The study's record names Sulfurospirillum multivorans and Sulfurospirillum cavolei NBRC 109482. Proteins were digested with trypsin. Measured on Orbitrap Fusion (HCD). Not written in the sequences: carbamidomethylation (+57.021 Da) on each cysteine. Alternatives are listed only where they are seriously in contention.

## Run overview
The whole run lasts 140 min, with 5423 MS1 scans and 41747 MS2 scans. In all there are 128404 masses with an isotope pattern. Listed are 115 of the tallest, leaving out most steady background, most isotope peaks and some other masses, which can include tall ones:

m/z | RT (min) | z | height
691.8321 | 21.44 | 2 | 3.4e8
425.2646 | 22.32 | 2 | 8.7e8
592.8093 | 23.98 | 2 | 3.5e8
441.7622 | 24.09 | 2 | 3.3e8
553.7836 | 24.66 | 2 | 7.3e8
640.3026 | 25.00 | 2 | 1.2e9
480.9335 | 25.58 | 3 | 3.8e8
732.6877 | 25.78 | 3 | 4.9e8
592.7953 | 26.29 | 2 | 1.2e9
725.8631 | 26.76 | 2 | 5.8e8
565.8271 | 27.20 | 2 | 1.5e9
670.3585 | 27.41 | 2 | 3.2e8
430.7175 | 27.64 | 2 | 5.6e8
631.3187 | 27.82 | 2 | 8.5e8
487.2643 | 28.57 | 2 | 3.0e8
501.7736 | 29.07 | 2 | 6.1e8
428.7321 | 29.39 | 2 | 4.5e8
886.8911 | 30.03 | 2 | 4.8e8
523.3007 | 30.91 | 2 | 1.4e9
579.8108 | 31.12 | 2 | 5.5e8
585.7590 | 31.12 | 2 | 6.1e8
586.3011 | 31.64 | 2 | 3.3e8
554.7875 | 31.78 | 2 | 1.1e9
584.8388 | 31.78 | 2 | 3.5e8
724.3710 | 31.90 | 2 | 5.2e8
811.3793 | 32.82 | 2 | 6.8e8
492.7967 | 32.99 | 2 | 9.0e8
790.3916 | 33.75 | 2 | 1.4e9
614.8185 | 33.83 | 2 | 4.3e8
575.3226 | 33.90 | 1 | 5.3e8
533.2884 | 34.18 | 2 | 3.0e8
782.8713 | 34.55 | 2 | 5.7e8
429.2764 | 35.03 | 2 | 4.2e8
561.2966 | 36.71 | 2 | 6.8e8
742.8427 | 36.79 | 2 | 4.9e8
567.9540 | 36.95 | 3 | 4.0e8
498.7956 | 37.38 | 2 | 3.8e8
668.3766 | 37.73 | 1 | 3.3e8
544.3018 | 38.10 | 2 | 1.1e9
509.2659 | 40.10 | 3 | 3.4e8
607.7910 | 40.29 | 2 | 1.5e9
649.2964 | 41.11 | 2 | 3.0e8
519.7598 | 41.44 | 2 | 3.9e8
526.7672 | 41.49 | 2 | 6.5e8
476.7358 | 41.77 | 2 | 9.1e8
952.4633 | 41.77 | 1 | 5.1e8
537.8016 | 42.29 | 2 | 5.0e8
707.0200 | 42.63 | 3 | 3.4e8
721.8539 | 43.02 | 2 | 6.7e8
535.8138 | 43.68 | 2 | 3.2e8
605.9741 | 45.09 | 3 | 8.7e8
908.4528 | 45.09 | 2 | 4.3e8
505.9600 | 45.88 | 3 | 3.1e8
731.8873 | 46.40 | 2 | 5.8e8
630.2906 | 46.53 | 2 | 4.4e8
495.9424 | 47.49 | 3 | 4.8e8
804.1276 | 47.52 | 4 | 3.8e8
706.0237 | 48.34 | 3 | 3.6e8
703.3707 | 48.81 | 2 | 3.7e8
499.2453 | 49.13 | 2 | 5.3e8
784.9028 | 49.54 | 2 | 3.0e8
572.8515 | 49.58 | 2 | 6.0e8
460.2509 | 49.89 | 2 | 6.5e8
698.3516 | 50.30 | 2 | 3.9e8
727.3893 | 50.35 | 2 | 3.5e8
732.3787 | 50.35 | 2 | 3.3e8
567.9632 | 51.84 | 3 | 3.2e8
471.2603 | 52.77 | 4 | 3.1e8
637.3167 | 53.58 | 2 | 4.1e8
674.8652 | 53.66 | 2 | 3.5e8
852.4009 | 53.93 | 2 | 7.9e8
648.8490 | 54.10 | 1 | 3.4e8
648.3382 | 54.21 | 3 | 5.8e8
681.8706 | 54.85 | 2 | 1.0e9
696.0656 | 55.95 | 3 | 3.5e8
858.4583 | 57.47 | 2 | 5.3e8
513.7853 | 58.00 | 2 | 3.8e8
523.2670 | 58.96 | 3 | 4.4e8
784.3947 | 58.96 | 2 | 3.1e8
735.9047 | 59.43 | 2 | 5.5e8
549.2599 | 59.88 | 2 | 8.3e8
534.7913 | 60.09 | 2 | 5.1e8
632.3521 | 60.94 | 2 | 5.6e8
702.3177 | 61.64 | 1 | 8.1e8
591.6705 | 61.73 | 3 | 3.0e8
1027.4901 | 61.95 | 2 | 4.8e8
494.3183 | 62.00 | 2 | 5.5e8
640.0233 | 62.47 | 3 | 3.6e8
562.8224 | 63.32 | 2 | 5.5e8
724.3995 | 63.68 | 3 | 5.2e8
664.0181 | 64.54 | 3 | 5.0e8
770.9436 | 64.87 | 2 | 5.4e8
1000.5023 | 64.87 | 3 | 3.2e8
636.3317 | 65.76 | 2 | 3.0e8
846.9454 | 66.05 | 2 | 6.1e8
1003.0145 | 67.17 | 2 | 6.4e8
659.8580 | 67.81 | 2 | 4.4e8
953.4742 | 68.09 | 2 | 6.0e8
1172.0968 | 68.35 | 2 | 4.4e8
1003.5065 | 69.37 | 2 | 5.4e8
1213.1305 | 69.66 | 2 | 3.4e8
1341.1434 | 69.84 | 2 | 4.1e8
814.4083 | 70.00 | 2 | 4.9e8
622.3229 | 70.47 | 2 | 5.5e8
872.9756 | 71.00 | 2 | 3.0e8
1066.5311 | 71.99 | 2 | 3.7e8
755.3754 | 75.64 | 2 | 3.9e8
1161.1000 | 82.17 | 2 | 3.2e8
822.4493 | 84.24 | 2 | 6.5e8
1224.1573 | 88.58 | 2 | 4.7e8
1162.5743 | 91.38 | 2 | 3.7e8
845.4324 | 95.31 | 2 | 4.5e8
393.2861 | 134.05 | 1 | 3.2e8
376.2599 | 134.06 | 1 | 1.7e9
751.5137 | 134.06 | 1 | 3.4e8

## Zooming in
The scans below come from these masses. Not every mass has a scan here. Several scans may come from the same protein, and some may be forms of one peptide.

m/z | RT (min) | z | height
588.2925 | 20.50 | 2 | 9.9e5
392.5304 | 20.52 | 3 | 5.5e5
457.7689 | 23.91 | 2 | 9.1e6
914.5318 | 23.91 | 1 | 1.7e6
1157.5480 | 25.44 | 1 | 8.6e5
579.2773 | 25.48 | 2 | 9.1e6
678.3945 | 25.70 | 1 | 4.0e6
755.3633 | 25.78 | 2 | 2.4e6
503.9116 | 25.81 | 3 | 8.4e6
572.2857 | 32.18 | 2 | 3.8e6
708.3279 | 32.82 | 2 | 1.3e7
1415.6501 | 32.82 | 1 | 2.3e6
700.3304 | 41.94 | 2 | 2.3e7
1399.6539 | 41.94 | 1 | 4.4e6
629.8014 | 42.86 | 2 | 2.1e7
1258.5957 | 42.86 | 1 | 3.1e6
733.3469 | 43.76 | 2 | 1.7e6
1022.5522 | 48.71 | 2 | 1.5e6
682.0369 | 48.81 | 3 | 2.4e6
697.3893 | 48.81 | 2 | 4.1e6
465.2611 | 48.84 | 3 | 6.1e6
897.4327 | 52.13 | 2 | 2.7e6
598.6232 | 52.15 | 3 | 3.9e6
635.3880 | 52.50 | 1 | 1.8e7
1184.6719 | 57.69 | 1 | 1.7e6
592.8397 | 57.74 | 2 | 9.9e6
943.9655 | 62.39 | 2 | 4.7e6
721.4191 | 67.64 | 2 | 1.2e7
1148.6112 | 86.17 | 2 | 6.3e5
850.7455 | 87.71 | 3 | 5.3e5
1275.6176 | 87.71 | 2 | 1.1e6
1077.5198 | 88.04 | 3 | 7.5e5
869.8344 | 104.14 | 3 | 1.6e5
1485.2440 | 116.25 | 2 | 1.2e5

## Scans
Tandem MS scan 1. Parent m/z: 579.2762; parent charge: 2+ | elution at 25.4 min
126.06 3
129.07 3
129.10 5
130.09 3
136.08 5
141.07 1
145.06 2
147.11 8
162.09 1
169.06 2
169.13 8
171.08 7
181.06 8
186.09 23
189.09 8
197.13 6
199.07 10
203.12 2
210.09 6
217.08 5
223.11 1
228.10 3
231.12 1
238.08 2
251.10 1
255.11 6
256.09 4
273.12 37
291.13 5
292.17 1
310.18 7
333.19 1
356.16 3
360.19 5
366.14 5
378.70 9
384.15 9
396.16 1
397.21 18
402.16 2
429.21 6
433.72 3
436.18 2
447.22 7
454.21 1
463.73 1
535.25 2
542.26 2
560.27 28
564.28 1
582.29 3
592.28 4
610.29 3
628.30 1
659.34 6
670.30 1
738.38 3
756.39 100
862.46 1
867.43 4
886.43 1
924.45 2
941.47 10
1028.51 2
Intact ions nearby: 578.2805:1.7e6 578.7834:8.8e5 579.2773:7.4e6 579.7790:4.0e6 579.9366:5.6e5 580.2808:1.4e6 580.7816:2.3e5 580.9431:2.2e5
What it could be: {"ESGQPVYSYK": "99%"}
Protein: cytochrome-c oxidase (ccoN, A0AA86ANA7)
What each peak is:
- y6, 756.39
- int SGQ, 273.12
- y4, 560.27
- int GQ, 186.09
- y3, 397.21
- y8, 941.47
- b2-H2O, 199.07
- y6 2+, 378.70
- b4-H2O, 384.15
- y1, 147.11
- a2, 189.09
- int PV-CO, 169.13
- y2, 310.18
- int PVYS, 447.22
- y5, 659.34
- int SGQ-H2O, 255.11
- int PV, 197.13
- b2, 217.08
- int PVY, 360.19
- y1-H2O, 129.10
- imm Y, 136.08
- b3-H2O, 256.09
- y7-NH3, 867.43
- y6-H2O, 738.38
- y1-NH3, 130.09
- y7-H2O 2+, 433.72
- int PVYSY, 610.29
- y9, 1028.51
- b4, 402.16
- y8-NH3, 924.45
- y4-H2O, 542.26
- int SG, 145.06
- int YS, 251.10
- int YS-CO, 223.11
- y2-H2O, 292.17

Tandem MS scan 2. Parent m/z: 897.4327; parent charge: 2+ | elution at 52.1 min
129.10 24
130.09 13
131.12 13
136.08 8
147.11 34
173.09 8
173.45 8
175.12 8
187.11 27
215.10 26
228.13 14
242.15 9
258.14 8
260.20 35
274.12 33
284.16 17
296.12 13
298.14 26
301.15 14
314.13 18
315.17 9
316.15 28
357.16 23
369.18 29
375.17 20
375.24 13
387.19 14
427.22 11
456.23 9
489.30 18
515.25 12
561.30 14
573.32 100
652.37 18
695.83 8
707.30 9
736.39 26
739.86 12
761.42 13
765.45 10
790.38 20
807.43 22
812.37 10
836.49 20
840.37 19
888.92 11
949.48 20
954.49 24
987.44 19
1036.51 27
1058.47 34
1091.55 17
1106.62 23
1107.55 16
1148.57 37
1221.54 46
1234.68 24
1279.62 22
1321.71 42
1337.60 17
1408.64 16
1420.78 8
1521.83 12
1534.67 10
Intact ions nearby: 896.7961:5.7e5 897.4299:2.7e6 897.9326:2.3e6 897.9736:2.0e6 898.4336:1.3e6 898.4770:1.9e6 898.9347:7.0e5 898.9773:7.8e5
What it could be: {"DVTAQMGHFAYPSEIK": "99%"}
Protein: Acetolactate synthase (ilvI, A0AA86ALN4)
What each peak is:
- y5, 573.32
- b11, 1221.54
- y10, 1148.57
- y2, 260.20
- b10, 1058.47
- y1, 147.11
- b4-H2O, 369.18
- b3, 316.15
- a2, 187.11
- y6, 736.39
- b2, 215.10
- b3-H2O, 298.14
- y8, 954.49
- y1-H2O, 129.10
- y11, 1279.62
- y7, 807.43
- y14 2+, 790.38
- b8, 840.37
- b9, 987.44
- int PSE, 314.13
- y9, 1091.55
- int TAQ, 301.15
- b4, 387.19
- int PSE-H2O, 296.12
- y1-NH3, 130.09
- b5, 515.25
- y13 2+, 739.86
- p-NH3 2+, 888.92
- int PSEI, 427.22
- b14, 1534.67
- a8, 812.37
- int TA, 173.09
- imm Y, 136.08
- y12-NH3 2+, 695.83
Probable second peptide in the scan: INSAADDASGMSIADSLR, charge 2, m/z 897.42; its peaks: y1 175.12, b2 228.13, b3 315.17, y3 375.24, y5 561.30, y7 761.42, y9 949.48, y10 1036.51, y11 1107.55, y13 1337.60, y14 1408.64

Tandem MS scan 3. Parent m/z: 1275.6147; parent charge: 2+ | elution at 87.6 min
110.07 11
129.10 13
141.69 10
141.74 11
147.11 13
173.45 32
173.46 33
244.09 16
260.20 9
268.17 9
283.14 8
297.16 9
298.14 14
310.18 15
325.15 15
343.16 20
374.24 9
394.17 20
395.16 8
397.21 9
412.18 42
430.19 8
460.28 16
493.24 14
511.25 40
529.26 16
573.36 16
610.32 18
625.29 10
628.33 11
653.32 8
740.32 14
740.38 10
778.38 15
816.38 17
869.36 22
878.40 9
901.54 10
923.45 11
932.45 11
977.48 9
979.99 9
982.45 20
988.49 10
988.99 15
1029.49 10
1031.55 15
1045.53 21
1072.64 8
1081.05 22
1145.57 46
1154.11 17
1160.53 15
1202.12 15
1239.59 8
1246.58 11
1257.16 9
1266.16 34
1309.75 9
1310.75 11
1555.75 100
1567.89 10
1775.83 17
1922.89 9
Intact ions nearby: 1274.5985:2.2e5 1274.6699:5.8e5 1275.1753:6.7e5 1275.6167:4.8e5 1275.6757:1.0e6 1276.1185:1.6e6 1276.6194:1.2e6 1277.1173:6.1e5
What it could be: {"ENVSVVFGYPGGAIMNVYDEVYK": "99%"}
Protein: Acetolactate synthase (ilvI, A0AA86ALN4)
What each peak is:
- y14, 1555.75
- b4-H2O, 412.18
- b5-H2O, 511.25
- b3, 343.16
- b6-H2O, 610.32
- y6, 816.38
- y16, 1775.83
- b5, 529.26
- b2, 244.09
- y2, 310.18
- y14 2+, 778.38
- y9, 1160.53
- b3-H2O, 325.15
- y1-H2O, 129.10
- y1, 147.11
- b6, 628.33
- y8, 1029.49
- b9-H2O, 977.48
- y17, 1922.89
- b4, 430.19
- y5, 653.32
- int PGGA, 283.14
Probable second peptide in the scan: IETGSHDEISGITHAVNTLLAELK, charge 2, m/z 1274.67; its peaks: y2 260.20, y4 460.28, y5 573.36, b6 625.29, b7 740.32, b8 869.36, y8 901.54, b9 982.45, b12 1239.59, y12 1309.75

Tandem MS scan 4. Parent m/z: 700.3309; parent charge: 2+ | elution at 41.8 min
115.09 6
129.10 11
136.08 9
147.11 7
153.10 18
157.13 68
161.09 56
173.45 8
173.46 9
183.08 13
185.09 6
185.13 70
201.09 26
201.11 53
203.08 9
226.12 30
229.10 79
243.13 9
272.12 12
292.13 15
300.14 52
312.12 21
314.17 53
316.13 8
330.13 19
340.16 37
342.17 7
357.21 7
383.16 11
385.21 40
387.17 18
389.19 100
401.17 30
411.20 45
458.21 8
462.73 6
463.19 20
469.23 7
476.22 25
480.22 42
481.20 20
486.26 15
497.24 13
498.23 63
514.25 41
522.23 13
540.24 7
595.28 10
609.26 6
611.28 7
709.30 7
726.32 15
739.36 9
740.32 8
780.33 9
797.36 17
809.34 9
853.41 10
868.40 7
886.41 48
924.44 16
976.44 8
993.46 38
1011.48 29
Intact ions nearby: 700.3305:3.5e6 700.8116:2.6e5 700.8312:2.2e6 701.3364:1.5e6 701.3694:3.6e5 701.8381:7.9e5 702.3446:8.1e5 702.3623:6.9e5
What it could be: {"AIEAEPQNASPMAA": "99%"}
Protein: cytochrome-c oxidase (ccoN, A0AA86ANA7)
What each peak is:
- y4, 389.19
- int PM, 229.10
- b2, 185.13
- a2, 157.13
- int PQNAS, 498.23
- y2, 161.09
- int PM-CO, 201.11
- b3, 314.17
- int PMA, 300.14
- y9, 886.41
- int PQNA, 411.20
- b5, 514.25
- b4, 385.21
- b10-H2O, 993.46
- int PQN, 340.16
- int PQ, 226.12
- b10, 1011.48
- int EA, 201.09
- y5, 476.22
- int EAE-H2O, 312.12
- int EAE, 330.13
- int ASPM, 387.17
- b9, 924.44
- y3, 292.13
- a5, 486.26
- int EA-H2O, 183.08
- int PQNASP, 595.28
- b8, 853.41
- int MA, 203.08
- b7, 739.36
- int IE, 243.13
- int SPM, 316.13
- y5-H2O, 458.21
- y9-H2O, 868.40
- a4, 357.21
- int SP, 185.09

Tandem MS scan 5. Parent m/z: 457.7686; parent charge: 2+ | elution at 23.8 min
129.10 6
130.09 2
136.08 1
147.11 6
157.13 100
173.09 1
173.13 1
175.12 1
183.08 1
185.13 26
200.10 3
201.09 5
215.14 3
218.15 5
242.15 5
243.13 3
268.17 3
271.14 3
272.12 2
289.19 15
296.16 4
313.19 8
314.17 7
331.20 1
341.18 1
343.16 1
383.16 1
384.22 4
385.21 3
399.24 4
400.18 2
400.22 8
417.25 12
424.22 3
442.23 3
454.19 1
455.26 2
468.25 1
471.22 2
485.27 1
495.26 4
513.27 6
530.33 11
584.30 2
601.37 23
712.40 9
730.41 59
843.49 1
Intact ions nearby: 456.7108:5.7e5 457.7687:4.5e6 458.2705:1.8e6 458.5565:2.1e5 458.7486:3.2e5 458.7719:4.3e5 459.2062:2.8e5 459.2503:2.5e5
What it could be: {"AIEAIQAAK": "99%"}
Protein: Acetolactate synthase (ilvI, A0AA86ALN4)
What each peak is:
- a2, 157.13
- y7, 730.41
- b2, 185.13
- y6, 601.37
- y3, 289.19
- y4, 417.25
- y5, 530.33
- y7-H2O, 712.40
- y4-NH3, 400.22
- int AIQ, 313.19
- b3, 314.17
- y1-H2O, 129.10
- y1, 147.11
- y2, 218.15
- int EA, 201.09
- int IQ, 242.15
- int AIQA, 384.22
- y4-H2O, 399.24
- b3-H2O, 296.16
- int EAIQ, 442.23
- int QA, 200.10
- int IE, 243.13
- int IE-CO, 215.14
- b4, 385.21
- int QAA, 271.14
- y1-NH3, 130.09
- int EA-H2O, 183.08
- int EA-CO, 173.09
- y8, 843.49

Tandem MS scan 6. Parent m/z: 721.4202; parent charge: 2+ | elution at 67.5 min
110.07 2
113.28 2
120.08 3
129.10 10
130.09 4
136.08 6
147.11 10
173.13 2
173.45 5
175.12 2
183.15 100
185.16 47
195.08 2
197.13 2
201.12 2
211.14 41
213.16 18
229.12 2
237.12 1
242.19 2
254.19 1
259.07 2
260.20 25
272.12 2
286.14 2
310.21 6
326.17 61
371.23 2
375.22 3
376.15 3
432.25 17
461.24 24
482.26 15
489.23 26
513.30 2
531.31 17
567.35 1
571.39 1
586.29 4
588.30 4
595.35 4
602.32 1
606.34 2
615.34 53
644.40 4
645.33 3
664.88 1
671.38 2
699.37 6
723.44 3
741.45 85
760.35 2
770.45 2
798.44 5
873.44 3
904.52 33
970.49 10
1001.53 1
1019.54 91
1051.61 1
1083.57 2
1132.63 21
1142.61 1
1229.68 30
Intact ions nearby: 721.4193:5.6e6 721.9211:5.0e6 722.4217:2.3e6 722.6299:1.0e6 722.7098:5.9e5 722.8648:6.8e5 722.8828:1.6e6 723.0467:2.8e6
What it could be: {"IVPIDYPIVGDLK": "99%"}
Protein: Acetolactate synthase (ilvI, A0AA86ALN4)
What each peak is:
- int PI-CO, 183.15
- y9, 1019.54
- y7, 741.45
- int PID, 326.17
- y11 2+, 615.34
- a2, 185.16
- int PI, 211.14
- y8, 904.52
- y11, 1229.68
- int PIDY, 489.23
- y2, 260.20
- y10, 1132.63
- b2, 213.16
- y5, 531.31
- y4, 432.25
- int PIVGD, 482.26
- y1, 147.11
- y1-H2O, 129.10
- imm Y, 136.08
- b3, 310.21
- int PIDYPI, 699.37
- b7, 798.44
- y6, 644.40
- y1-NH3, 130.09
- int PIDYP, 586.29
- int PIVGDL, 595.35
- int DYP, 376.15
- y3, 375.22
- y7-H2O, 723.44
- y11-H2O 2+, 606.34
- int ID, 229.12
- int VGD, 272.12
- y2-H2O, 242.19
- int VP, 197.13
- int ID-CO, 201.12
- a7, 770.45
- y7 2+, 371.23
- int GDL, 286.14
- y5-H2O, 513.30
- y9-H2O, 1001.53
- y12 2+, 664.88

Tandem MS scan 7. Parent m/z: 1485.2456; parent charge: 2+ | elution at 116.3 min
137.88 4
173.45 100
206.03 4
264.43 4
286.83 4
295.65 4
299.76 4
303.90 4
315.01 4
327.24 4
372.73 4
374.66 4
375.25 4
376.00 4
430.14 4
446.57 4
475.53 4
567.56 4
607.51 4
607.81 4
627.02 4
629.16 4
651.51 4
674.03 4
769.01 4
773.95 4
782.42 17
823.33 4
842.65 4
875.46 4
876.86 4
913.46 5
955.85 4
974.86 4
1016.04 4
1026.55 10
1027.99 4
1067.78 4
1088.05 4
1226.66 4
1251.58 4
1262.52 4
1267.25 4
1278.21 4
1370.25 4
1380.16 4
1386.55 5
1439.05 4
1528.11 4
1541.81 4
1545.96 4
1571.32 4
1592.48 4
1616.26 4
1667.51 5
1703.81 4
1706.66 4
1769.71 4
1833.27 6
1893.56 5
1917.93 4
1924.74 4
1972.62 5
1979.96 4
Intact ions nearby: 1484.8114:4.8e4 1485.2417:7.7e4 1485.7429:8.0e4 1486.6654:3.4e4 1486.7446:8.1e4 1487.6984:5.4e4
What it could be: {"ATDQFGNLAYSFIDTVTVLMPYYAIR": "60%"}
Protein: cytochrome-c oxidase (ccoN, A0AA86ANA7), if the peptide is right
What each peak is:
- y6, 782.42
- y8, 1026.55
- y7, 913.46
- y10, 1226.66
- y13, 1541.81

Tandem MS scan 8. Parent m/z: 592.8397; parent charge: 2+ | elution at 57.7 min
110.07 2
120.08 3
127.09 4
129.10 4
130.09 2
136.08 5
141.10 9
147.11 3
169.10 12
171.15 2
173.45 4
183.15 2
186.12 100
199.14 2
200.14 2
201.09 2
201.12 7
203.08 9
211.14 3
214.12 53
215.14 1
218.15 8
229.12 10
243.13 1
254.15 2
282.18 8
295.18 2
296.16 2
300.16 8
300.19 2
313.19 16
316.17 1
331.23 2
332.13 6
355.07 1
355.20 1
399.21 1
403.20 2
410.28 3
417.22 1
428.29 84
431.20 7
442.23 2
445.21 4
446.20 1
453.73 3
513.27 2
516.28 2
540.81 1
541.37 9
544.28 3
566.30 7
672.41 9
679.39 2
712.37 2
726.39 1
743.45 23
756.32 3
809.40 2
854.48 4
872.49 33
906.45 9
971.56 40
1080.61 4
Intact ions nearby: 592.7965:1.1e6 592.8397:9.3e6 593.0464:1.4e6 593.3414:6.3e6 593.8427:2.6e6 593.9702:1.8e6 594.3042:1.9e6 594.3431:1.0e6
What it could be: {"NVVEAMIPLAK": "99%"}
Protein: Acetolactate synthase (ilvI, A0AA86ALN4)
What each peak is:
- a2, 186.12
- y4, 428.29
- b2, 214.12
- y9, 971.56
- y8, 872.49
- y7, 743.45
- b3, 313.19
- int VE, 229.12
- int AM, 203.08
- y5, 541.37
- y6, 672.41
- int VEA, 300.16
- y2, 218.15
- int PLA, 282.18
- int VEAM, 431.20
- y2-NH3, 201.12
- int EAM, 332.13
- y1-H2O, 129.10
- int EAMI, 445.21
- y8-H2O, 854.48
- y4-H2O, 410.28
- y1, 147.11
- int IP, 211.14
- b4, 442.23
- y2-H2O, 200.14
- int EA, 201.09
- int VV-CO, 171.15
- b5, 513.27
- int IP-CO, 183.15
- b3-NH3, 296.16
- y3, 331.23
- y1-NH3, 130.09
- b3-H2O, 295.18
- int VV, 199.14
- int AMI, 316.17

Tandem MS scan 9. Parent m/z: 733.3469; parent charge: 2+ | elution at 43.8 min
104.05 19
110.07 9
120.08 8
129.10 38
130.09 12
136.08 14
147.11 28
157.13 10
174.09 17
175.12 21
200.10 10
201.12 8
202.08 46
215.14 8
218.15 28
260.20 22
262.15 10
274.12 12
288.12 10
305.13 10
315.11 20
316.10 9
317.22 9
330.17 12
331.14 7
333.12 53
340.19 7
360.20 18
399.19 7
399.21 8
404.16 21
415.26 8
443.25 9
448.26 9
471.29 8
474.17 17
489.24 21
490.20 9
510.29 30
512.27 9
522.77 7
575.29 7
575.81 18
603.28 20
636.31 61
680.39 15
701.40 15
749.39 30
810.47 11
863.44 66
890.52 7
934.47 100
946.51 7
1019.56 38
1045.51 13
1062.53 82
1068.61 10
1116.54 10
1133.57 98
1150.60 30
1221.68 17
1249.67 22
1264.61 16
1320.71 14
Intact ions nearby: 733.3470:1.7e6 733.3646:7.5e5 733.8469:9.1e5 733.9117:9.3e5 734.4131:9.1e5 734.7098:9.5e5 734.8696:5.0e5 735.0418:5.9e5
What it could be: {"NSMAQANIFENAR": "99%"}
Protein: Methyl-accepting chemotaxis sensory transducer (SMUL_0351, A0AA86DX57)
What each peak is:
- y8, 934.47
- y10, 1133.57
- y9, 1062.53
- y7, 863.44
- y5, 636.31
- b3, 333.12
- b2, 202.08
- y6, 749.39
- b4, 404.16
- y4, 489.24
- y1, 175.12
- b3-H2O, 315.11
- imm M, 104.05
- y3, 360.20
- a2, 174.09
- y11, 1264.61
- y9-NH3, 1045.51
- int AQ, 200.10
- y10-NH3, 1116.54
- a3, 305.13
- b3-NH3, 316.10
- imm F, 120.08
- int MAQ, 331.14
- y9-H2O 2+, 522.77
Probable second peptide in the scan: ANGRPIAPLEMVAK, charge 2, m/z 733.91; its peaks: y1 147.11, y2 218.15, y3 317.22, b4 399.21, y4 448.26, b7 680.39, b9 890.52, b10 1019.56, y10 1068.61, b11 1150.60, b12 1249.67, b13 1320.71

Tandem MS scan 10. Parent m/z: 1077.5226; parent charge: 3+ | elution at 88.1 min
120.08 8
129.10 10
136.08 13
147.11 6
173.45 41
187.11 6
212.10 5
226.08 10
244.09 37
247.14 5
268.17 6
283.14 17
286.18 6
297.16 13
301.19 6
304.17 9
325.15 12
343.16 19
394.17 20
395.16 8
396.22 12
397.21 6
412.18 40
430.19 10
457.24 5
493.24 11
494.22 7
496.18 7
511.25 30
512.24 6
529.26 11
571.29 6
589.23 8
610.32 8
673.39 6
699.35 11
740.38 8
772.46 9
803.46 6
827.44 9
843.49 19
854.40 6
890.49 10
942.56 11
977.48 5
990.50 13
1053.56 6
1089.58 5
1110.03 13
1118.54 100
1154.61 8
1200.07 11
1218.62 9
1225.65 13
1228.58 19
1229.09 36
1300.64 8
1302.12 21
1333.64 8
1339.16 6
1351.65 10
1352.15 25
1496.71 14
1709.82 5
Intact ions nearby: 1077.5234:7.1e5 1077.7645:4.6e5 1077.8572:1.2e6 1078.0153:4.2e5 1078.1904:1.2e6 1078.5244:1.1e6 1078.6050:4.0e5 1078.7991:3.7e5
Relative to scan 3, this peptide measures about 680.33 Da heavier. Recurring here: scan 3's b2, b3, b4, b5 and y1. Moved by the same mass, divided by the ion's charge: that scan's y2 to 990.50 (y7 here), y5 to 1333.64 (y10 here), y6 to 1496.71 (y11 here), y8 to 1709.82 (y13 here), y14 2+ to 1118.54 (y19 2+ here).
What it could be: {"ENVSVVFGYPGGAIMNVYDEVYKQNYFK": "99%"}
Protein: Acetolactate synthase (ilvI, A0AA86ALN4)
What each peak is:
- y19 2+, 1118.54
- b4-H2O, 412.18
- b2, 244.09
- y21 2+ 13C, 1229.09
- b5-H2O, 511.25
- y23 2+ 13C, 1352.15
- y22 2+, 1302.12
- b3, 343.16
- y21 2+, 1228.58
- int PGGA, 283.14
- y11, 1496.71
- imm Y, 136.08
- y19-NH3 2+, 1110.03
- y7, 990.50
- b3-H2O, 325.15
- int PGGAI, 396.22
- y20 2+, 1200.07
- b5, 529.26
- y5, 699.35
- y23 2+, 1351.65
- y1-H2O, 129.10
- b2-H2O, 226.08
- b4, 430.19
- y9, 1218.62
- y6, 827.44
- int VFG, 304.17
- imm F, 120.08
- b6-H2O, 610.32
- y10, 1333.64
- y4, 571.29
- y1, 147.11
- int VSV, 286.18
- b5-NH3, 512.24
- int VS, 187.11
- int VSV-H2O, 268.17
- y15 2+, 977.48
- y13, 1709.82
- int VF, 247.14
- y8, 1089.58
- int PGG, 212.10
- y3, 457.24

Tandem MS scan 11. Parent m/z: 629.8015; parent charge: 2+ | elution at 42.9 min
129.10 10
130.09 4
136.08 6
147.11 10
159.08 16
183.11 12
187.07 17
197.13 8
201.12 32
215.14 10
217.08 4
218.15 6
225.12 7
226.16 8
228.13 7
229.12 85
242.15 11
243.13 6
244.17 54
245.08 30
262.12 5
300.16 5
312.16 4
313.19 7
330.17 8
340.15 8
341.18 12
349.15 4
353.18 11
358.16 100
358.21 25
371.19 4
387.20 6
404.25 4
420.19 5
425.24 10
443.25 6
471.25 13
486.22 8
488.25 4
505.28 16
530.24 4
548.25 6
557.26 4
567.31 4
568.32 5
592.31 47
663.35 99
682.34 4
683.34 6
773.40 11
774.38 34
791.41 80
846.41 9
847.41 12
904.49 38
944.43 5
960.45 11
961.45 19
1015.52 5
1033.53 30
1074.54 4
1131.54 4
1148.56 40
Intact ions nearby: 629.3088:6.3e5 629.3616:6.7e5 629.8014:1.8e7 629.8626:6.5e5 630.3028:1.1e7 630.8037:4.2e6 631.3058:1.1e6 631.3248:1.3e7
What it could be: {"DALNYDYSVAK": "90%"}
Protein: cytochrome-c oxidase (ccoN, A0AA86ANA7)
What each peak is:
- y2-NH3, 201.12
- b2, 187.07
- a2, 159.08
- y1, 147.11
- y1-H2O, 129.10
- y2, 218.15
- imm Y, 136.08
- b3, 300.16
- y5, 567.31
- y4, 404.25
- y6, 682.34
- y1-NH3, 130.09

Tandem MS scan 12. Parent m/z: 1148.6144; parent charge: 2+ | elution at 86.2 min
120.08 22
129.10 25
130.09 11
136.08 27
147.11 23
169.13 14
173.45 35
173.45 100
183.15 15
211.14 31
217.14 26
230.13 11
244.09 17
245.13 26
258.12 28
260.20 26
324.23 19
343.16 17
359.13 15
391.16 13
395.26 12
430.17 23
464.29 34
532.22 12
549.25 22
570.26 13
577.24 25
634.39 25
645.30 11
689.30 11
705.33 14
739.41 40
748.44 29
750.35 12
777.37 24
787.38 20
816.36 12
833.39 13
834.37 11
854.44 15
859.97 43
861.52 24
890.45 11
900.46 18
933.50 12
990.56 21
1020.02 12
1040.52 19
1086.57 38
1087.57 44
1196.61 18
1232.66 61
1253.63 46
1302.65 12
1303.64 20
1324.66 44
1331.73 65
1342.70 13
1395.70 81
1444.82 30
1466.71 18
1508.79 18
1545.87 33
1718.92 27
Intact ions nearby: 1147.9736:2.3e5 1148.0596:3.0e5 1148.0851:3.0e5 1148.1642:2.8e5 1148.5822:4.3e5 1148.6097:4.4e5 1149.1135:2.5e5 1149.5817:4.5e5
What it could be: {"LMLDNYTIVNQEINGLGFIK picked at isotope +1": "99%"}
Protein: Methyl-accepting chemotaxis sensory transducer (SMUL_0351, A0AA86DX57)
What each peak is:
- y12, 1331.73
- y11, 1232.66
- y4, 464.29
- y14, 1545.87
- y13, 1444.82
- y7, 748.44
- imm Y, 136.08
- y2, 260.20
- a2, 217.14
- b2, 245.13
- y6, 634.39
- y1-H2O, 129.10
- y8, 861.52
- y1, 147.11
- imm F, 120.08
- y9, 990.56
- int LDN, 343.16
- b7-H2O, 833.39
- b5-NH3, 570.26
- b6, 750.35
- b7-NH3, 834.37
- y1-NH3, 130.09

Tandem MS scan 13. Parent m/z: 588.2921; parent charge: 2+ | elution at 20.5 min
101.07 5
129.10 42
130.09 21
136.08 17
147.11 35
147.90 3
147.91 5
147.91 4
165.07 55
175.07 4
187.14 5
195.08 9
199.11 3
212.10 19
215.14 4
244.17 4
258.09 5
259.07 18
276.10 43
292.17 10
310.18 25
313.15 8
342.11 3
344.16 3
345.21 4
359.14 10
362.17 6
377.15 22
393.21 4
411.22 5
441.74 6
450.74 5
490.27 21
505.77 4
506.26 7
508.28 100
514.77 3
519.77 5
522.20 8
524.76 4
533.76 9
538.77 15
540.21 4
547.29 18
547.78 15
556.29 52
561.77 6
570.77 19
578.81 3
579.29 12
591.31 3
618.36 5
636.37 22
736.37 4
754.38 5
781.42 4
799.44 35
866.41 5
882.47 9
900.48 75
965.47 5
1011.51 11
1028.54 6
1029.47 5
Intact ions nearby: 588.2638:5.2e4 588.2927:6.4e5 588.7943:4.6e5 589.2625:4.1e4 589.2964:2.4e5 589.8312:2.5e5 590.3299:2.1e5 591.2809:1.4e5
What it could be: {"M(ox)QTYKPTYK": "99%"}
Protein: Acetolactate synthase (ilvI, A0AA86ALN4)
What each peak is:
- y4, 508.28
- y7, 900.48
- p-CH4SO 2+, 556.29
- b2, 276.10
- y1-H2O, 129.10
- y1, 147.11
- y6, 799.44
- y2, 310.18
- b3, 377.15
- y5, 636.37
- y4-H2O, 490.27
- y1-NH3, 130.09
- b2-CH4SO, 212.10
- b2-NH3, 259.07
- imm Y, 136.08
- p-H2O 2+, 579.29
- y8-NH3, 1011.51
- b3-H2O, 359.14
- y2-H2O, 292.17
- y7-H2O, 882.47
- b4-H2O, 522.20
- b3-CH4SO, 313.15
- y8-NH3 2+, 506.26
- y8, 1028.54
- y7-H2O 2+, 441.74
- int PTY, 362.17
- y5-H2O, 618.36
- imm Q, 101.07
- y3, 411.22
- b7, 866.41
- b8, 1029.47
- b2-H2O, 258.09
- y7 2+, 450.74
- b8-CH4SO, 965.47
- y8-H2O 2+, 505.77
- y3-H2O, 393.21
- y6-H2O, 781.42
- b4, 540.21
- y8 2+, 514.77
- int PTY-H2O, 344.16
- int PT, 199.11

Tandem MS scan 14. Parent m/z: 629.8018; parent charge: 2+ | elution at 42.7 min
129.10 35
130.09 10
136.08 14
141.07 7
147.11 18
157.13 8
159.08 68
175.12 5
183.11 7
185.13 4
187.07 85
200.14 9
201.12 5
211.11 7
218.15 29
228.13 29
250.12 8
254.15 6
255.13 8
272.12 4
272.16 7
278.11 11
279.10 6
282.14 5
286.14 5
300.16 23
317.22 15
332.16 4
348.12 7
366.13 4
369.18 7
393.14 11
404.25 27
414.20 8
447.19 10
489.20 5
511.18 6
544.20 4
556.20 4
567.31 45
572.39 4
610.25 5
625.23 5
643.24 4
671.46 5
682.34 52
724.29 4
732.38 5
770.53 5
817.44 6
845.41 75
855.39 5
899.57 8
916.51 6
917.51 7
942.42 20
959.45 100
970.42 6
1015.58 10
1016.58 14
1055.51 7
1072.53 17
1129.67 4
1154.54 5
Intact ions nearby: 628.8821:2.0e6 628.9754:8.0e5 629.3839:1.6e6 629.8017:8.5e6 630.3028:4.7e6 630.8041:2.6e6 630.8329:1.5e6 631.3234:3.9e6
The same precursor as scan 11 and at about the same time. Recurring here: scan 11's b2, b3, y1, y2, y4, y5 and y6.
What it could be: {"DALNYDYSVAK": "99%"}
Protein: cytochrome-c oxidase (ccoN, A0AA86ANA7)
What each peak is:
- y8, 959.45
- b2, 187.07
- y7, 845.41
- a2, 159.08
- y6, 682.34
- y5, 567.31
- y1-H2O, 129.10
- y2, 218.15
- int LN, 228.13
- y4, 404.25
- b3, 300.16
- y8-NH3, 942.42
- y1, 147.11
- y9, 1072.53
- y3, 317.22
- imm Y, 136.08
- int NYD, 393.14
- int NY, 278.11
- y1-NH3, 130.09
- y2-H2O, 200.14
- b4, 414.20
- int NY-CO, 250.12
- int AL-CO, 157.13
- a3, 272.16
- y9-NH3, 1055.51
- int DYS-H2O, 348.12
- int YD, 279.10
- b3-H2O, 282.14
- y2-NH3, 201.12
- int AL, 185.13
- int NYDY, 556.20
- int DYS, 366.13
Probable second peptide in the scan: DSGVEVVVGLRK, charge 2, m/z 629.36; its peaks: y5 572.39, y6 671.46, y7 770.53, y8 899.57

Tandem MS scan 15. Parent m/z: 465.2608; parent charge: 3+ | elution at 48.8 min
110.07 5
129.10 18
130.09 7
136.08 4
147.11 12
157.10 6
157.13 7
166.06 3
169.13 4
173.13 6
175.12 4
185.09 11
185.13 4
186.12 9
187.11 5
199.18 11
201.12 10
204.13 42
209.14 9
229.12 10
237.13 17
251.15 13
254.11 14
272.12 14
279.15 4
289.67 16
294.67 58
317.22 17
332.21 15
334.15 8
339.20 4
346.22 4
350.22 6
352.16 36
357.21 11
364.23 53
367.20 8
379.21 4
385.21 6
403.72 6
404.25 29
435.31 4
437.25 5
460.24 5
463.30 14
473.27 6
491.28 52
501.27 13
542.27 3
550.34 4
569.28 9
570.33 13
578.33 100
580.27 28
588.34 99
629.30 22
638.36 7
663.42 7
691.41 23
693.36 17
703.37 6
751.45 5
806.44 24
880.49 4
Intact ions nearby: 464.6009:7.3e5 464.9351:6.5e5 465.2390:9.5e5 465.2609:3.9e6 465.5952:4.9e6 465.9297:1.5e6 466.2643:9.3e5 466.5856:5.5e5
What it could be: {"IIHVDIDPSSIGK": "99%"}
Protein: Acetolactate synthase (ilvI, A0AA86ALN4)
What each peak is:
- b5, 578.33
- y6, 588.34
- y6 2+, 294.67
- b3, 364.23
- y5, 491.28
- y2, 204.13
- int HVD, 352.16
- y4, 404.25
- b7, 806.44
- b6, 691.41
- y1-H2O, 129.10
- int HV, 237.13
- y3, 317.22
- b5 2+, 289.67
- int PSS-H2O, 254.11
- b4, 463.30
- int PSS, 272.12
- y6-H2O, 570.33
- int IH, 251.15
- y1, 147.11
- a2, 199.18
- int PS, 185.09
- int SI, 201.12
- int DI, 229.12
- y2-H2O, 186.12
- int HV-CO, 209.14
- a6, 663.42
- y1-NH3, 130.09
- int PSSI, 385.21
- int IHV, 350.22
- y7, 703.37
- int SI-CO, 173.13
- b7 2+, 403.72
- y5-H2O, 473.27
- y2-NH3, 187.11
- imm H, 110.07
- a5, 550.34
- b3-H2O, 346.22
- a4, 435.31
Probable second peptide in the scan: GVHFQPVSYFGR, charge 3, m/z 465.24; its peaks: b2 157.10, y1 175.12, y3 379.21, y4 542.27, b5 569.28, y5 629.30

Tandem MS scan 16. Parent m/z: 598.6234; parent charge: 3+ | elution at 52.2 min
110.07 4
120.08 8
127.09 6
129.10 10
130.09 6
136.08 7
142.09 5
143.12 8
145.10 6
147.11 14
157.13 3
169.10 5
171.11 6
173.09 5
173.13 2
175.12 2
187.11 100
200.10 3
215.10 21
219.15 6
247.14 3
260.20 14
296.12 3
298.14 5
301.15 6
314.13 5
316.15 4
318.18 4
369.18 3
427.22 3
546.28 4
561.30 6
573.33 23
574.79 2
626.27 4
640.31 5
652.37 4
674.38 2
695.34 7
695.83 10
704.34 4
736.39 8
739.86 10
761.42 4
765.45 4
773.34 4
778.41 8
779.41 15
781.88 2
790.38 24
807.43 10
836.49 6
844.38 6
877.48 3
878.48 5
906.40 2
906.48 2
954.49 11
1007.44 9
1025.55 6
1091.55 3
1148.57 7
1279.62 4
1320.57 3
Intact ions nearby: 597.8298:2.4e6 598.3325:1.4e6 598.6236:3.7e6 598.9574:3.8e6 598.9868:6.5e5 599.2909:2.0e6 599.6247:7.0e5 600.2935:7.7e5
The same neutral mass as scan 2, at another charge and at about the same time. Recurring here: that scan's y6, y7, y8, y9, y10, y11, y13 2+ and y14 2+.
What it could be: {"DVTAQMGHFAYPSEIK": "99%"}
Protein: Acetolactate synthase (ilvI, A0AA86ALN4)
What each peak is:
- a2, 187.11
- y14 2+, 790.38
- y5, 573.33
- b2, 215.10
- y1, 147.11
- y2, 260.20
- y8, 954.49
- y7, 807.43
- y1-H2O, 129.10
- y12-NH3 2+, 695.83
- y13 2+, 739.86
- y6, 736.39
- imm F, 120.08
- imm Y, 136.08
- y10, 1148.57
- y12-H2O 2+, 695.34
- int TA-CO, 145.10
- y1-NH3, 130.09
- int TAQ, 301.15
- int PSE, 314.13
- int TA, 173.09
- b3-H2O, 298.14
- y11 2+, 640.31
- b3, 316.15
- y12 2+, 704.34
- imm H, 110.07
- y9 2+, 546.28
- y11, 1279.62
- y9, 1091.55
- int PSE-H2O, 296.12
- int AQ, 200.10
- b4-H2O, 369.18
- int PSEI, 427.22
- y10 2+, 574.79
- y14-NH3 2+, 781.88

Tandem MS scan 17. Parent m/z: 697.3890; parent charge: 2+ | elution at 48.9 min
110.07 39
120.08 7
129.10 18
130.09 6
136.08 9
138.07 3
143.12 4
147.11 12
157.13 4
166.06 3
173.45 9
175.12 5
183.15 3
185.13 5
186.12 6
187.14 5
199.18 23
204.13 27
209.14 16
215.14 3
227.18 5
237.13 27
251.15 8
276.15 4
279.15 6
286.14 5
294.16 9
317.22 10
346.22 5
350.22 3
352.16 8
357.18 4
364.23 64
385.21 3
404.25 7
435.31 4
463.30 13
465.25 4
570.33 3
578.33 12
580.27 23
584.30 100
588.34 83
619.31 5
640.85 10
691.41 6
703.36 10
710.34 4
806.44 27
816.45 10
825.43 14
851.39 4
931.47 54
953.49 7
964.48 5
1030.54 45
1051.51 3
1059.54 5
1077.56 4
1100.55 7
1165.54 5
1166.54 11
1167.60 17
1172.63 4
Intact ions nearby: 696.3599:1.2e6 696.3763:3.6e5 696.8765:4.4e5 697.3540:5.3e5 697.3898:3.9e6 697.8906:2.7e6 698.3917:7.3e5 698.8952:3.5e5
The same neutral mass as scan 15, in a different charge state and at about the same time. Shared peaks include that scan's b6, b7, y1, y2, y3, y4, y6 and y7.
What it could be: {"IIHVDIDPSSIGK": "99%"}
Protein: Acetolactate synthase (ilvI, A0AA86ALN4)
What each peak is:
- y11 2+, 584.30
- y6, 588.34
- b3, 364.23
- y9, 931.47
- y10, 1030.54
- imm H, 110.07
- y2, 204.13
- b7, 806.44
- int HV, 237.13
- a2, 199.18
- y1-H2O, 129.10
- y11, 1167.60
- int HV-CO, 209.14
- b4, 463.30
- b5, 578.33
- y1, 147.11
- y8, 816.45
- y3, 317.22
- y12 2+, 640.85
- y7, 703.36
- int IH, 251.15
- int HVD, 352.16
- y4, 404.25
- b6, 691.41
- y1-NH3, 130.09
- y2-H2O, 186.12
- b3-H2O, 346.22
- b2, 227.18
- b10-H2O, 1059.54
- int IHVD, 465.25
- b10, 1077.56
- a4, 435.31
- b11-H2O, 1172.63
- y6-H2O, 570.33
- int PSSI, 385.21
- int IHV, 350.22
Probable second peptide in the scan: GVHFQPVSYFGR, charge 2, m/z 697.36; its peaks: y1 175.12, b3 294.16, y7 825.43, y8 953.49, y9 1100.55

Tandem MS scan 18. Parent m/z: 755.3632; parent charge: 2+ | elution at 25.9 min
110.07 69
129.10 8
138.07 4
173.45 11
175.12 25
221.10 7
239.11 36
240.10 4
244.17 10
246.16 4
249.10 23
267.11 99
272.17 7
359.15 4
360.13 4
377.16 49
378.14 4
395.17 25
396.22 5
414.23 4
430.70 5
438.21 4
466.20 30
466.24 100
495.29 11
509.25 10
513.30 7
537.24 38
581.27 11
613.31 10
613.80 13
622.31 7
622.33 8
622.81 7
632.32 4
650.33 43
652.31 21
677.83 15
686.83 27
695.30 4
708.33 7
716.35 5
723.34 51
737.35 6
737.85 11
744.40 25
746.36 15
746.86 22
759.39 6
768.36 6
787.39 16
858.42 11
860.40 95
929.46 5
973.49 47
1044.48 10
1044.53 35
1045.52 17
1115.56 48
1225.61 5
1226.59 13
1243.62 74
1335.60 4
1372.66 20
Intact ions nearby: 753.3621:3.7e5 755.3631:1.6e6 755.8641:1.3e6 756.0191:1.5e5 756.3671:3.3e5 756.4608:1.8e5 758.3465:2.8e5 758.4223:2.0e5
What it could be: {"HEQAALHAADGYAR": "99%"}
Protein: Acetolactate synthase (ilvI, A0AA86ALN4)
What each peak is:
- y4, 466.24
- b2, 267.11
- y8, 860.40
- y12, 1243.62
- imm H, 110.07
- y7, 723.34
- b3-H2O, 377.16
- y11, 1115.56
- y9, 973.49
- b6, 650.33
- b5, 537.24
- a2, 239.11
- b4, 466.20
- y13 2+, 686.83
- b3, 395.17
- y1, 175.12
- b2-H2O, 249.10
- p-NH3 2+, 746.86
- y6, 652.31
- y13, 1372.66
- b7, 787.39
- p-H2O 2+, 746.36
- y13-H2O 2+, 677.83
- y12-NH3, 1226.59
- y12-NH3 2+, 613.80
- y5, 581.27
- b8, 858.42
- b10, 1044.48
- a5, 509.25
- y12-H2O 2+, 613.31
- a6, 622.33
- y12 2+ 13C, 622.81
- y12 2+, 622.31
- a7, 759.39
- y8 2+, 430.70
- b9, 929.46
- y12-H2O, 1225.61
- b6-H2O, 632.32
- b3-NH3, 378.14
- b13, 1335.60
- y2, 246.16
- a4, 438.21

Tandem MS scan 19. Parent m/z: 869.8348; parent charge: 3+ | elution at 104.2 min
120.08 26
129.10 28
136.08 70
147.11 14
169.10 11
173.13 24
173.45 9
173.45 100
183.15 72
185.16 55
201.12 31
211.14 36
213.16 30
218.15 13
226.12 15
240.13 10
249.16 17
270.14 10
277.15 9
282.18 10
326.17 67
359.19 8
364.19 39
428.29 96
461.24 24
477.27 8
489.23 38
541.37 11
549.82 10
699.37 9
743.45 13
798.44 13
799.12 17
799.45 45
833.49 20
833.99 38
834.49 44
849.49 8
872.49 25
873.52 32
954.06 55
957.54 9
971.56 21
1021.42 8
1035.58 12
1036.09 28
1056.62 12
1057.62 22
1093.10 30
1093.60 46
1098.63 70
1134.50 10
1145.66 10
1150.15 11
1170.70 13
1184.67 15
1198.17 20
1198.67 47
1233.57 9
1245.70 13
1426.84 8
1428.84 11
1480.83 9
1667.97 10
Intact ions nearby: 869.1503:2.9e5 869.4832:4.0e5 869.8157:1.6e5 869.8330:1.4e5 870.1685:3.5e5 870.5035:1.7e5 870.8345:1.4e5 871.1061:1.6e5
Against scan 6, this peptide measures about 1165.66 Da heavier. Shared peaks include that scan's b2, b7 and y1. Shifted by that mass, divided by the ion's charge: that scan's y7 2+ to 954.06 (y18 2+ here), y11 2+ to 1198.17 (y22 2+ here).
What it could be: {"IVPIDYPIVGDLKNVVEAMIPLAK": "99%"}
Protein: Acetolactate synthase (ilvI, A0AA86ALN4)
What each peak is:
- y4, 428.29
- imm Y, 136.08
- int PID, 326.17
- a2, 185.16
- y18 2+, 954.06
- y22 2+ 13C, 1198.67
- y20 2+ 13C, 1093.60
- y15 2+, 799.45
- int PIDY, 489.23
- y2-NH3, 201.12
- y20 2+, 1093.10
- b2, 213.16
- y1-H2O, 129.10
- y19 2+ 13C, 1036.09
- y8, 872.49
- y9, 971.56
- y22 2+, 1198.17
- y22 3+, 799.12
- y11, 1184.67
- y1, 147.11
- y7, 743.45
- y2, 218.15
- b7, 798.44
- y19 2+, 1035.58
- y5, 541.37
- int PLA, 282.18
- int PIDYPI, 699.37

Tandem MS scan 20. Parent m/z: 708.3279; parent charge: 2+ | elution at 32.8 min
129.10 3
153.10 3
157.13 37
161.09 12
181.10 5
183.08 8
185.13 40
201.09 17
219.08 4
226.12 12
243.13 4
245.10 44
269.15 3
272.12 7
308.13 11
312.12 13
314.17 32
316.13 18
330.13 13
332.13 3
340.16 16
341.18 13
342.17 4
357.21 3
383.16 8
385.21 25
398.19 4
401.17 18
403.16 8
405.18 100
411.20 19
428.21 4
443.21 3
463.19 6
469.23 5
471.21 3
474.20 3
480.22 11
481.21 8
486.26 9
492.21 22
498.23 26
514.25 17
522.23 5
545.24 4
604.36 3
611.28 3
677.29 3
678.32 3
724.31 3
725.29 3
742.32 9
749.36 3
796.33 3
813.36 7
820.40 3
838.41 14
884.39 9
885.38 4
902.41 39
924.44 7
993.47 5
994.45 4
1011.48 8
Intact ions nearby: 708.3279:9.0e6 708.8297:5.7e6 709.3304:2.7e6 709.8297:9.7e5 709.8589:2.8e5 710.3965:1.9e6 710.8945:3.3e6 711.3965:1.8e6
Against scan 4, this peptide measures about 15.99 Da heavier. Shared peaks include that scan's b2, b3, b4, b5, b9, b10 and y2. Moved by the same mass: scan 4's y3 to 308.13, y4 to 405.18, y5 to 492.21, y9 to 902.41.
What it could be: {"AIEAEPQNASPM(ox)AA": "99%"}
Protein: cytochrome-c oxidase (ccoN, A0AA86ANA7)
What each peak is:
- y4, 405.18
- int PM(ox), 245.10
- b2, 185.13
- y9, 902.41
- a2, 157.13
- b3, 314.17
- int PQNAS, 498.23
- b4, 385.21
- y5, 492.21
- int PQNA, 411.20
- int PM(ox)A, 316.13
- int EA, 201.09
- b5, 514.25
- int PQN, 340.16
- y9-CH4SO, 838.41
- y4-CH4SO, 341.18
- int EAE, 330.13
- int EAE-H2O, 312.12
- int PQ, 226.12
- y2, 161.09
- y3, 308.13
- y9-H2O, 884.39
- a5, 486.26
- int EA-H2O, 183.08
- b10, 1011.48
- int ASPM(ox), 403.16
- b9, 924.44
- b10-H2O, 993.47
- b10-NH3, 994.45
- y9-NH3, 885.38
- int M(ox)A, 219.08
- int IE, 243.13
- y5-CH4SO, 428.21
- y6-H2O, 545.24
- a4, 357.21
- int IEAE, 443.21
- int SPM(ox), 332.13
- y7, 677.29
- y5-H2O, 474.20

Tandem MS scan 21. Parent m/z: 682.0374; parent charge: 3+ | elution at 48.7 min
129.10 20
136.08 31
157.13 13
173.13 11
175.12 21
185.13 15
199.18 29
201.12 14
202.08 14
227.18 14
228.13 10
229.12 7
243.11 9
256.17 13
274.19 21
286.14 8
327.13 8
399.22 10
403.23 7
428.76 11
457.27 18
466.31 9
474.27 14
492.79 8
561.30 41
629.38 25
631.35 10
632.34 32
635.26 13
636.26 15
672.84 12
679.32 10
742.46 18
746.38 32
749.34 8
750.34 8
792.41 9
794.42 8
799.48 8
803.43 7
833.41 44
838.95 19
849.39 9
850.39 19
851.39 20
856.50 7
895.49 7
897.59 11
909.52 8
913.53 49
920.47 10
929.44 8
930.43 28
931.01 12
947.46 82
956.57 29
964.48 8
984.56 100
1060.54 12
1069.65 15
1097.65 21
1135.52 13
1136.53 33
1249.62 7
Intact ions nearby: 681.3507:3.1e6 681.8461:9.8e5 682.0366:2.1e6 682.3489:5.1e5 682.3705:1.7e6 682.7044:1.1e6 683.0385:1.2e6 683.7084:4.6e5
What it could be: {"RPVLYIGGGAINSNASAEVR": "99%"}
Protein: Acetolactate synthase (ilvI, A0AA86ALN4)
What each peak is:
- b10, 984.56
- y9, 947.46
- b9, 913.53
- y8, 833.41
- y5, 561.30
- y6, 632.34
- y7, 746.38
- imm Y, 136.08
- a10, 956.57
- y9-NH3, 930.43
- b5, 629.38
- y1, 175.12
- y2, 274.19
- b11, 1097.65
- b6, 742.46
- b9 2+, 457.27
- int AI, 185.13
- a11, 1069.65
- y4, 474.27
- int EV-CO, 201.12
- int NS, 202.08
- int AI-CO, 157.13
- y10, 1060.54
- b8 2+, 428.76
- int IN, 228.13
- int GGGA, 243.11
- b4, 466.31
- b10 2+, 492.79
- y9-H2O, 929.44
- b7, 799.48
- b8, 856.50
- int EV, 229.12
- y3, 403.23

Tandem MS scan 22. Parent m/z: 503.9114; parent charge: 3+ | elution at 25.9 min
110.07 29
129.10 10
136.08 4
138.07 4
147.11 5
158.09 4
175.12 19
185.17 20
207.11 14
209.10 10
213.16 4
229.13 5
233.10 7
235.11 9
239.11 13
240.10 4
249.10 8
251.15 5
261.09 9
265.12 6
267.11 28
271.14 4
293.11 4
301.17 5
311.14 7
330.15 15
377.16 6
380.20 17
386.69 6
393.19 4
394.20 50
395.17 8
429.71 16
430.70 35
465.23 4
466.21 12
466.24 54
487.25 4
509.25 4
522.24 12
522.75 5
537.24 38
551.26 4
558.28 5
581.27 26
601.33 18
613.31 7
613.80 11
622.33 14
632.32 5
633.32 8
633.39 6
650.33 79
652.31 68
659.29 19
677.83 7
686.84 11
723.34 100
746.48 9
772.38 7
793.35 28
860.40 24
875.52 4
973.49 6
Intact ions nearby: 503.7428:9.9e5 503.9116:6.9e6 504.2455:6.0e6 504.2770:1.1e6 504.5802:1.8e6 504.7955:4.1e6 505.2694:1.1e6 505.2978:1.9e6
Same neutral mass as scan 18, at another charge and at about the same time. Shared peaks include that scan's y4, y5, y6, y7, y8, y8 2+, y9 and y13 2+.
What it could be: {"HEQAALHAADGYAR": "99%"}
Protein: Acetolactate synthase (ilvI, A0AA86ALN4)
What each peak is:
- y7, 723.34
- b6, 650.33
- y6, 652.31
- y4, 466.24
- b7 2+, 394.20
- b5, 537.24
- y8 2+, 430.70
- imm H, 110.07
- b2, 267.11
- y5, 581.27
- y8, 860.40
- y1, 175.12
- b8 2+, 429.71
- a6, 622.33
- a2, 239.11
- b4, 466.21
- y13 2+, 686.84
- y12-NH3 2+, 613.80
- int HA, 209.10
- b2-H2O, 249.10
- b3, 395.17
- y13-H2O 2+, 677.83
- y12-H2O 2+, 613.31
- b3-H2O, 377.16
- y9, 973.49
- b6-H2O, 632.32
- y11 2+, 558.28
- b10 2+, 522.75
- int LH, 251.15
- y2-NH3, 229.13
- a5, 509.25
- int QAA, 271.14
- b9 2+, 465.23
- b11 2+, 551.26
- imm Y, 136.08
- y1-NH3, 158.09
- y9 2+, 487.25
Probable second peptide in the scan: SFIHESMR, charge 2, m/z 503.74; its peaks: b2 235.11, y3 393.19, y4 522.24, y5 659.29, y6 772.38

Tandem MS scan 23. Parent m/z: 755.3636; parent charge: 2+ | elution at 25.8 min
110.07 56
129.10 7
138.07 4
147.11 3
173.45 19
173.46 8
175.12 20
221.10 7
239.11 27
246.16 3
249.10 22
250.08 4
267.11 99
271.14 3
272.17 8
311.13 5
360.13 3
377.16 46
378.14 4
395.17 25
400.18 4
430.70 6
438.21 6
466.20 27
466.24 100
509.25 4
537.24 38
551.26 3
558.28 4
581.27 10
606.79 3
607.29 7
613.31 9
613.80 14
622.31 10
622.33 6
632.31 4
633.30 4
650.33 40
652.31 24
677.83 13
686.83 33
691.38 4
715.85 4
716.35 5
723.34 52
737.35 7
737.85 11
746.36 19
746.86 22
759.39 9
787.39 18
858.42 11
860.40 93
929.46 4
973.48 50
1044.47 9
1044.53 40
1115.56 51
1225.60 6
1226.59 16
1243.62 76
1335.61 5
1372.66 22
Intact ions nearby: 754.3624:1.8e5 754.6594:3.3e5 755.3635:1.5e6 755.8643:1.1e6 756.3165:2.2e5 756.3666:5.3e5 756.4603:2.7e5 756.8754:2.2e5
The same neutral mass as scan 22, in a different charge state and at about the same time. The peaks in common include scan 22's y5, y6, y7, y8, y8 2+, y9, y11 2+ and y13 2+.
What it could be: {"HEQAALHAADGYAR": "99%"}
Protein: Acetolactate synthase (ilvI, A0AA86ALN4)
What each peak is:
- y4, 466.24
- b2, 267.11
- y8, 860.40
- y12, 1243.62
- imm H, 110.07
- y7, 723.34
- y11, 1115.56
- y9, 973.48
- b3-H2O, 377.16
- b6, 650.33
- b5, 537.24
- y13 2+, 686.83
- a2, 239.11
- b4, 466.20
- b3, 395.17
- y6, 652.31
- y13, 1372.66
- b2-H2O, 249.10
- p-NH3 2+, 746.86
- y1, 175.12
- p-H2O 2+, 746.36
- b7, 787.39
- y12-NH3, 1226.59
- y12-NH3 2+, 613.80
- y13-H2O 2+, 677.83
- b8, 858.42
- y12 2+, 622.31
- y5, 581.27
- y12-H2O 2+, 613.31
- a7, 759.39
- y12-H2O, 1225.60
- a6, 622.33
- a4, 438.21
- y8 2+, 430.70
- b13, 1335.61
- b9, 929.46
- a5, 509.25
- b6-H2O, 632.31
- y11 2+, 558.28
- b6-NH3, 633.30
- b3-NH3, 378.14
- int EQAA, 400.18
- b11 2+, 551.26
- y2, 246.16
- int QAA, 271.14

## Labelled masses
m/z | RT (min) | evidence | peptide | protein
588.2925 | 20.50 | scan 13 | M(ox)QTYKPTYK | ilvI
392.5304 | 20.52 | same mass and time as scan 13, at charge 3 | M(ox)QTYKPTYK | ilvI
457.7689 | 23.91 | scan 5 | AIEAIQAAK | ilvI
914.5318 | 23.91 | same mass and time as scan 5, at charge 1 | AIEAIQAAK | ilvI
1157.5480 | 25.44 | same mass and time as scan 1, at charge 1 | ESGQPVYSYK | ccoN
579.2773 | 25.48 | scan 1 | ESGQPVYSYK | ccoN
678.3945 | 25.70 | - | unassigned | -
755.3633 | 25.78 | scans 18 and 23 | HEQAALHAADGYAR | ilvI
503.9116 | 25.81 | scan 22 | HEQAALHAADGYAR | ilvI
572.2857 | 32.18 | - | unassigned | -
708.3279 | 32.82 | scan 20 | AIEAEPQNASPM(ox)AA | ccoN
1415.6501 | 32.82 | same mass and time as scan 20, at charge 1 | AIEAEPQNASPM(ox)AA | ccoN
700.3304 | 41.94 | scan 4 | AIEAEPQNASPMAA | ccoN
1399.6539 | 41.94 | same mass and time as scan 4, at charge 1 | AIEAEPQNASPMAA | ccoN
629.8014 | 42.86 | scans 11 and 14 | DALNYDYSVAK | ccoN
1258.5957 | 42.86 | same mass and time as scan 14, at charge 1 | DALNYDYSVAK | ccoN
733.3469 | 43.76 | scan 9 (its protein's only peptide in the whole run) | NSMAQANIFENAR | Methyl-accepting chemotaxis sensory transducer (A0AA86DX57) (rests on one peptide)
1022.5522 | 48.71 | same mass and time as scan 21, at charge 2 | RPVLYIGGGAINSNASAEVR | ilvI
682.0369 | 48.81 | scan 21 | RPVLYIGGGAINSNASAEVR | ilvI
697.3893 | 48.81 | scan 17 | IIHVDIDPSSIGK | ilvI
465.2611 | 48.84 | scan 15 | IIHVDIDPSSIGK | ilvI
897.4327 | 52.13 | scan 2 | DVTAQMGHFAYPSEIK | ilvI
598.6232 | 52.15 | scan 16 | DVTAQMGHFAYPSEIK | ilvI
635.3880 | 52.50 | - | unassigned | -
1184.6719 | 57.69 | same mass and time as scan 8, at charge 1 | NVVEAMIPLAK | ilvI
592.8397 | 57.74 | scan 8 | NVVEAMIPLAK | ilvI
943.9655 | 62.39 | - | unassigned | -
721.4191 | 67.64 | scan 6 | IVPIDYPIVGDLK | ilvI
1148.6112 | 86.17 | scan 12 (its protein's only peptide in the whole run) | LMLDNYTIVNQEINGLGFIK picked at isotope +1 | Methyl-accepting chemotaxis sensory transducer (A0AA86DX57) (rests on one peptide)
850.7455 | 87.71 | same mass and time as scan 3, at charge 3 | ENVSVVFGYPGGAIMNVYDEVYK | ilvI
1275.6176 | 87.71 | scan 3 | ENVSVVFGYPGGAIMNVYDEVYK | ilvI
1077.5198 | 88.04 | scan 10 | ENVSVVFGYPGGAIMNVYDEVYKQNYFK | ilvI
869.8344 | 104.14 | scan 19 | IVPIDYPIVGDLKNVVEAMIPLAK | ilvI
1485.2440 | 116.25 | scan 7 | ATDQFGNLAYSFIDTVTVLMPYYAIR (uncertain) | ccoN, if the peptide is right

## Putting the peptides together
- Scans 1, 4, 11, 14 and 20: 3 peptides of cytochrome-c oxidase (ccoN, A0AA86ANA7). These scans cover residues 5-15, 241-250 and 475-488 of its 488 residues. Scan 7 may belong here too.
- Scans 2, 3, 5, 6, 8, 10, 13, 15, 16, 17, 18, 19, 21, 22 and 23: 11 peptides of Acetolactate synthase (ilvI, A0AA86ALN4). These scans cover residues 16-43, 49-62, 163-187, 196-224 and 297-333 of its 563 residues.
- Scans 9 and 12: 2 peptides of Methyl-accepting chemotaxis sensory transducer (SMUL_0351, A0AA86DX57). These scans cover residues 92-104 and 215-234 of its 282 residues.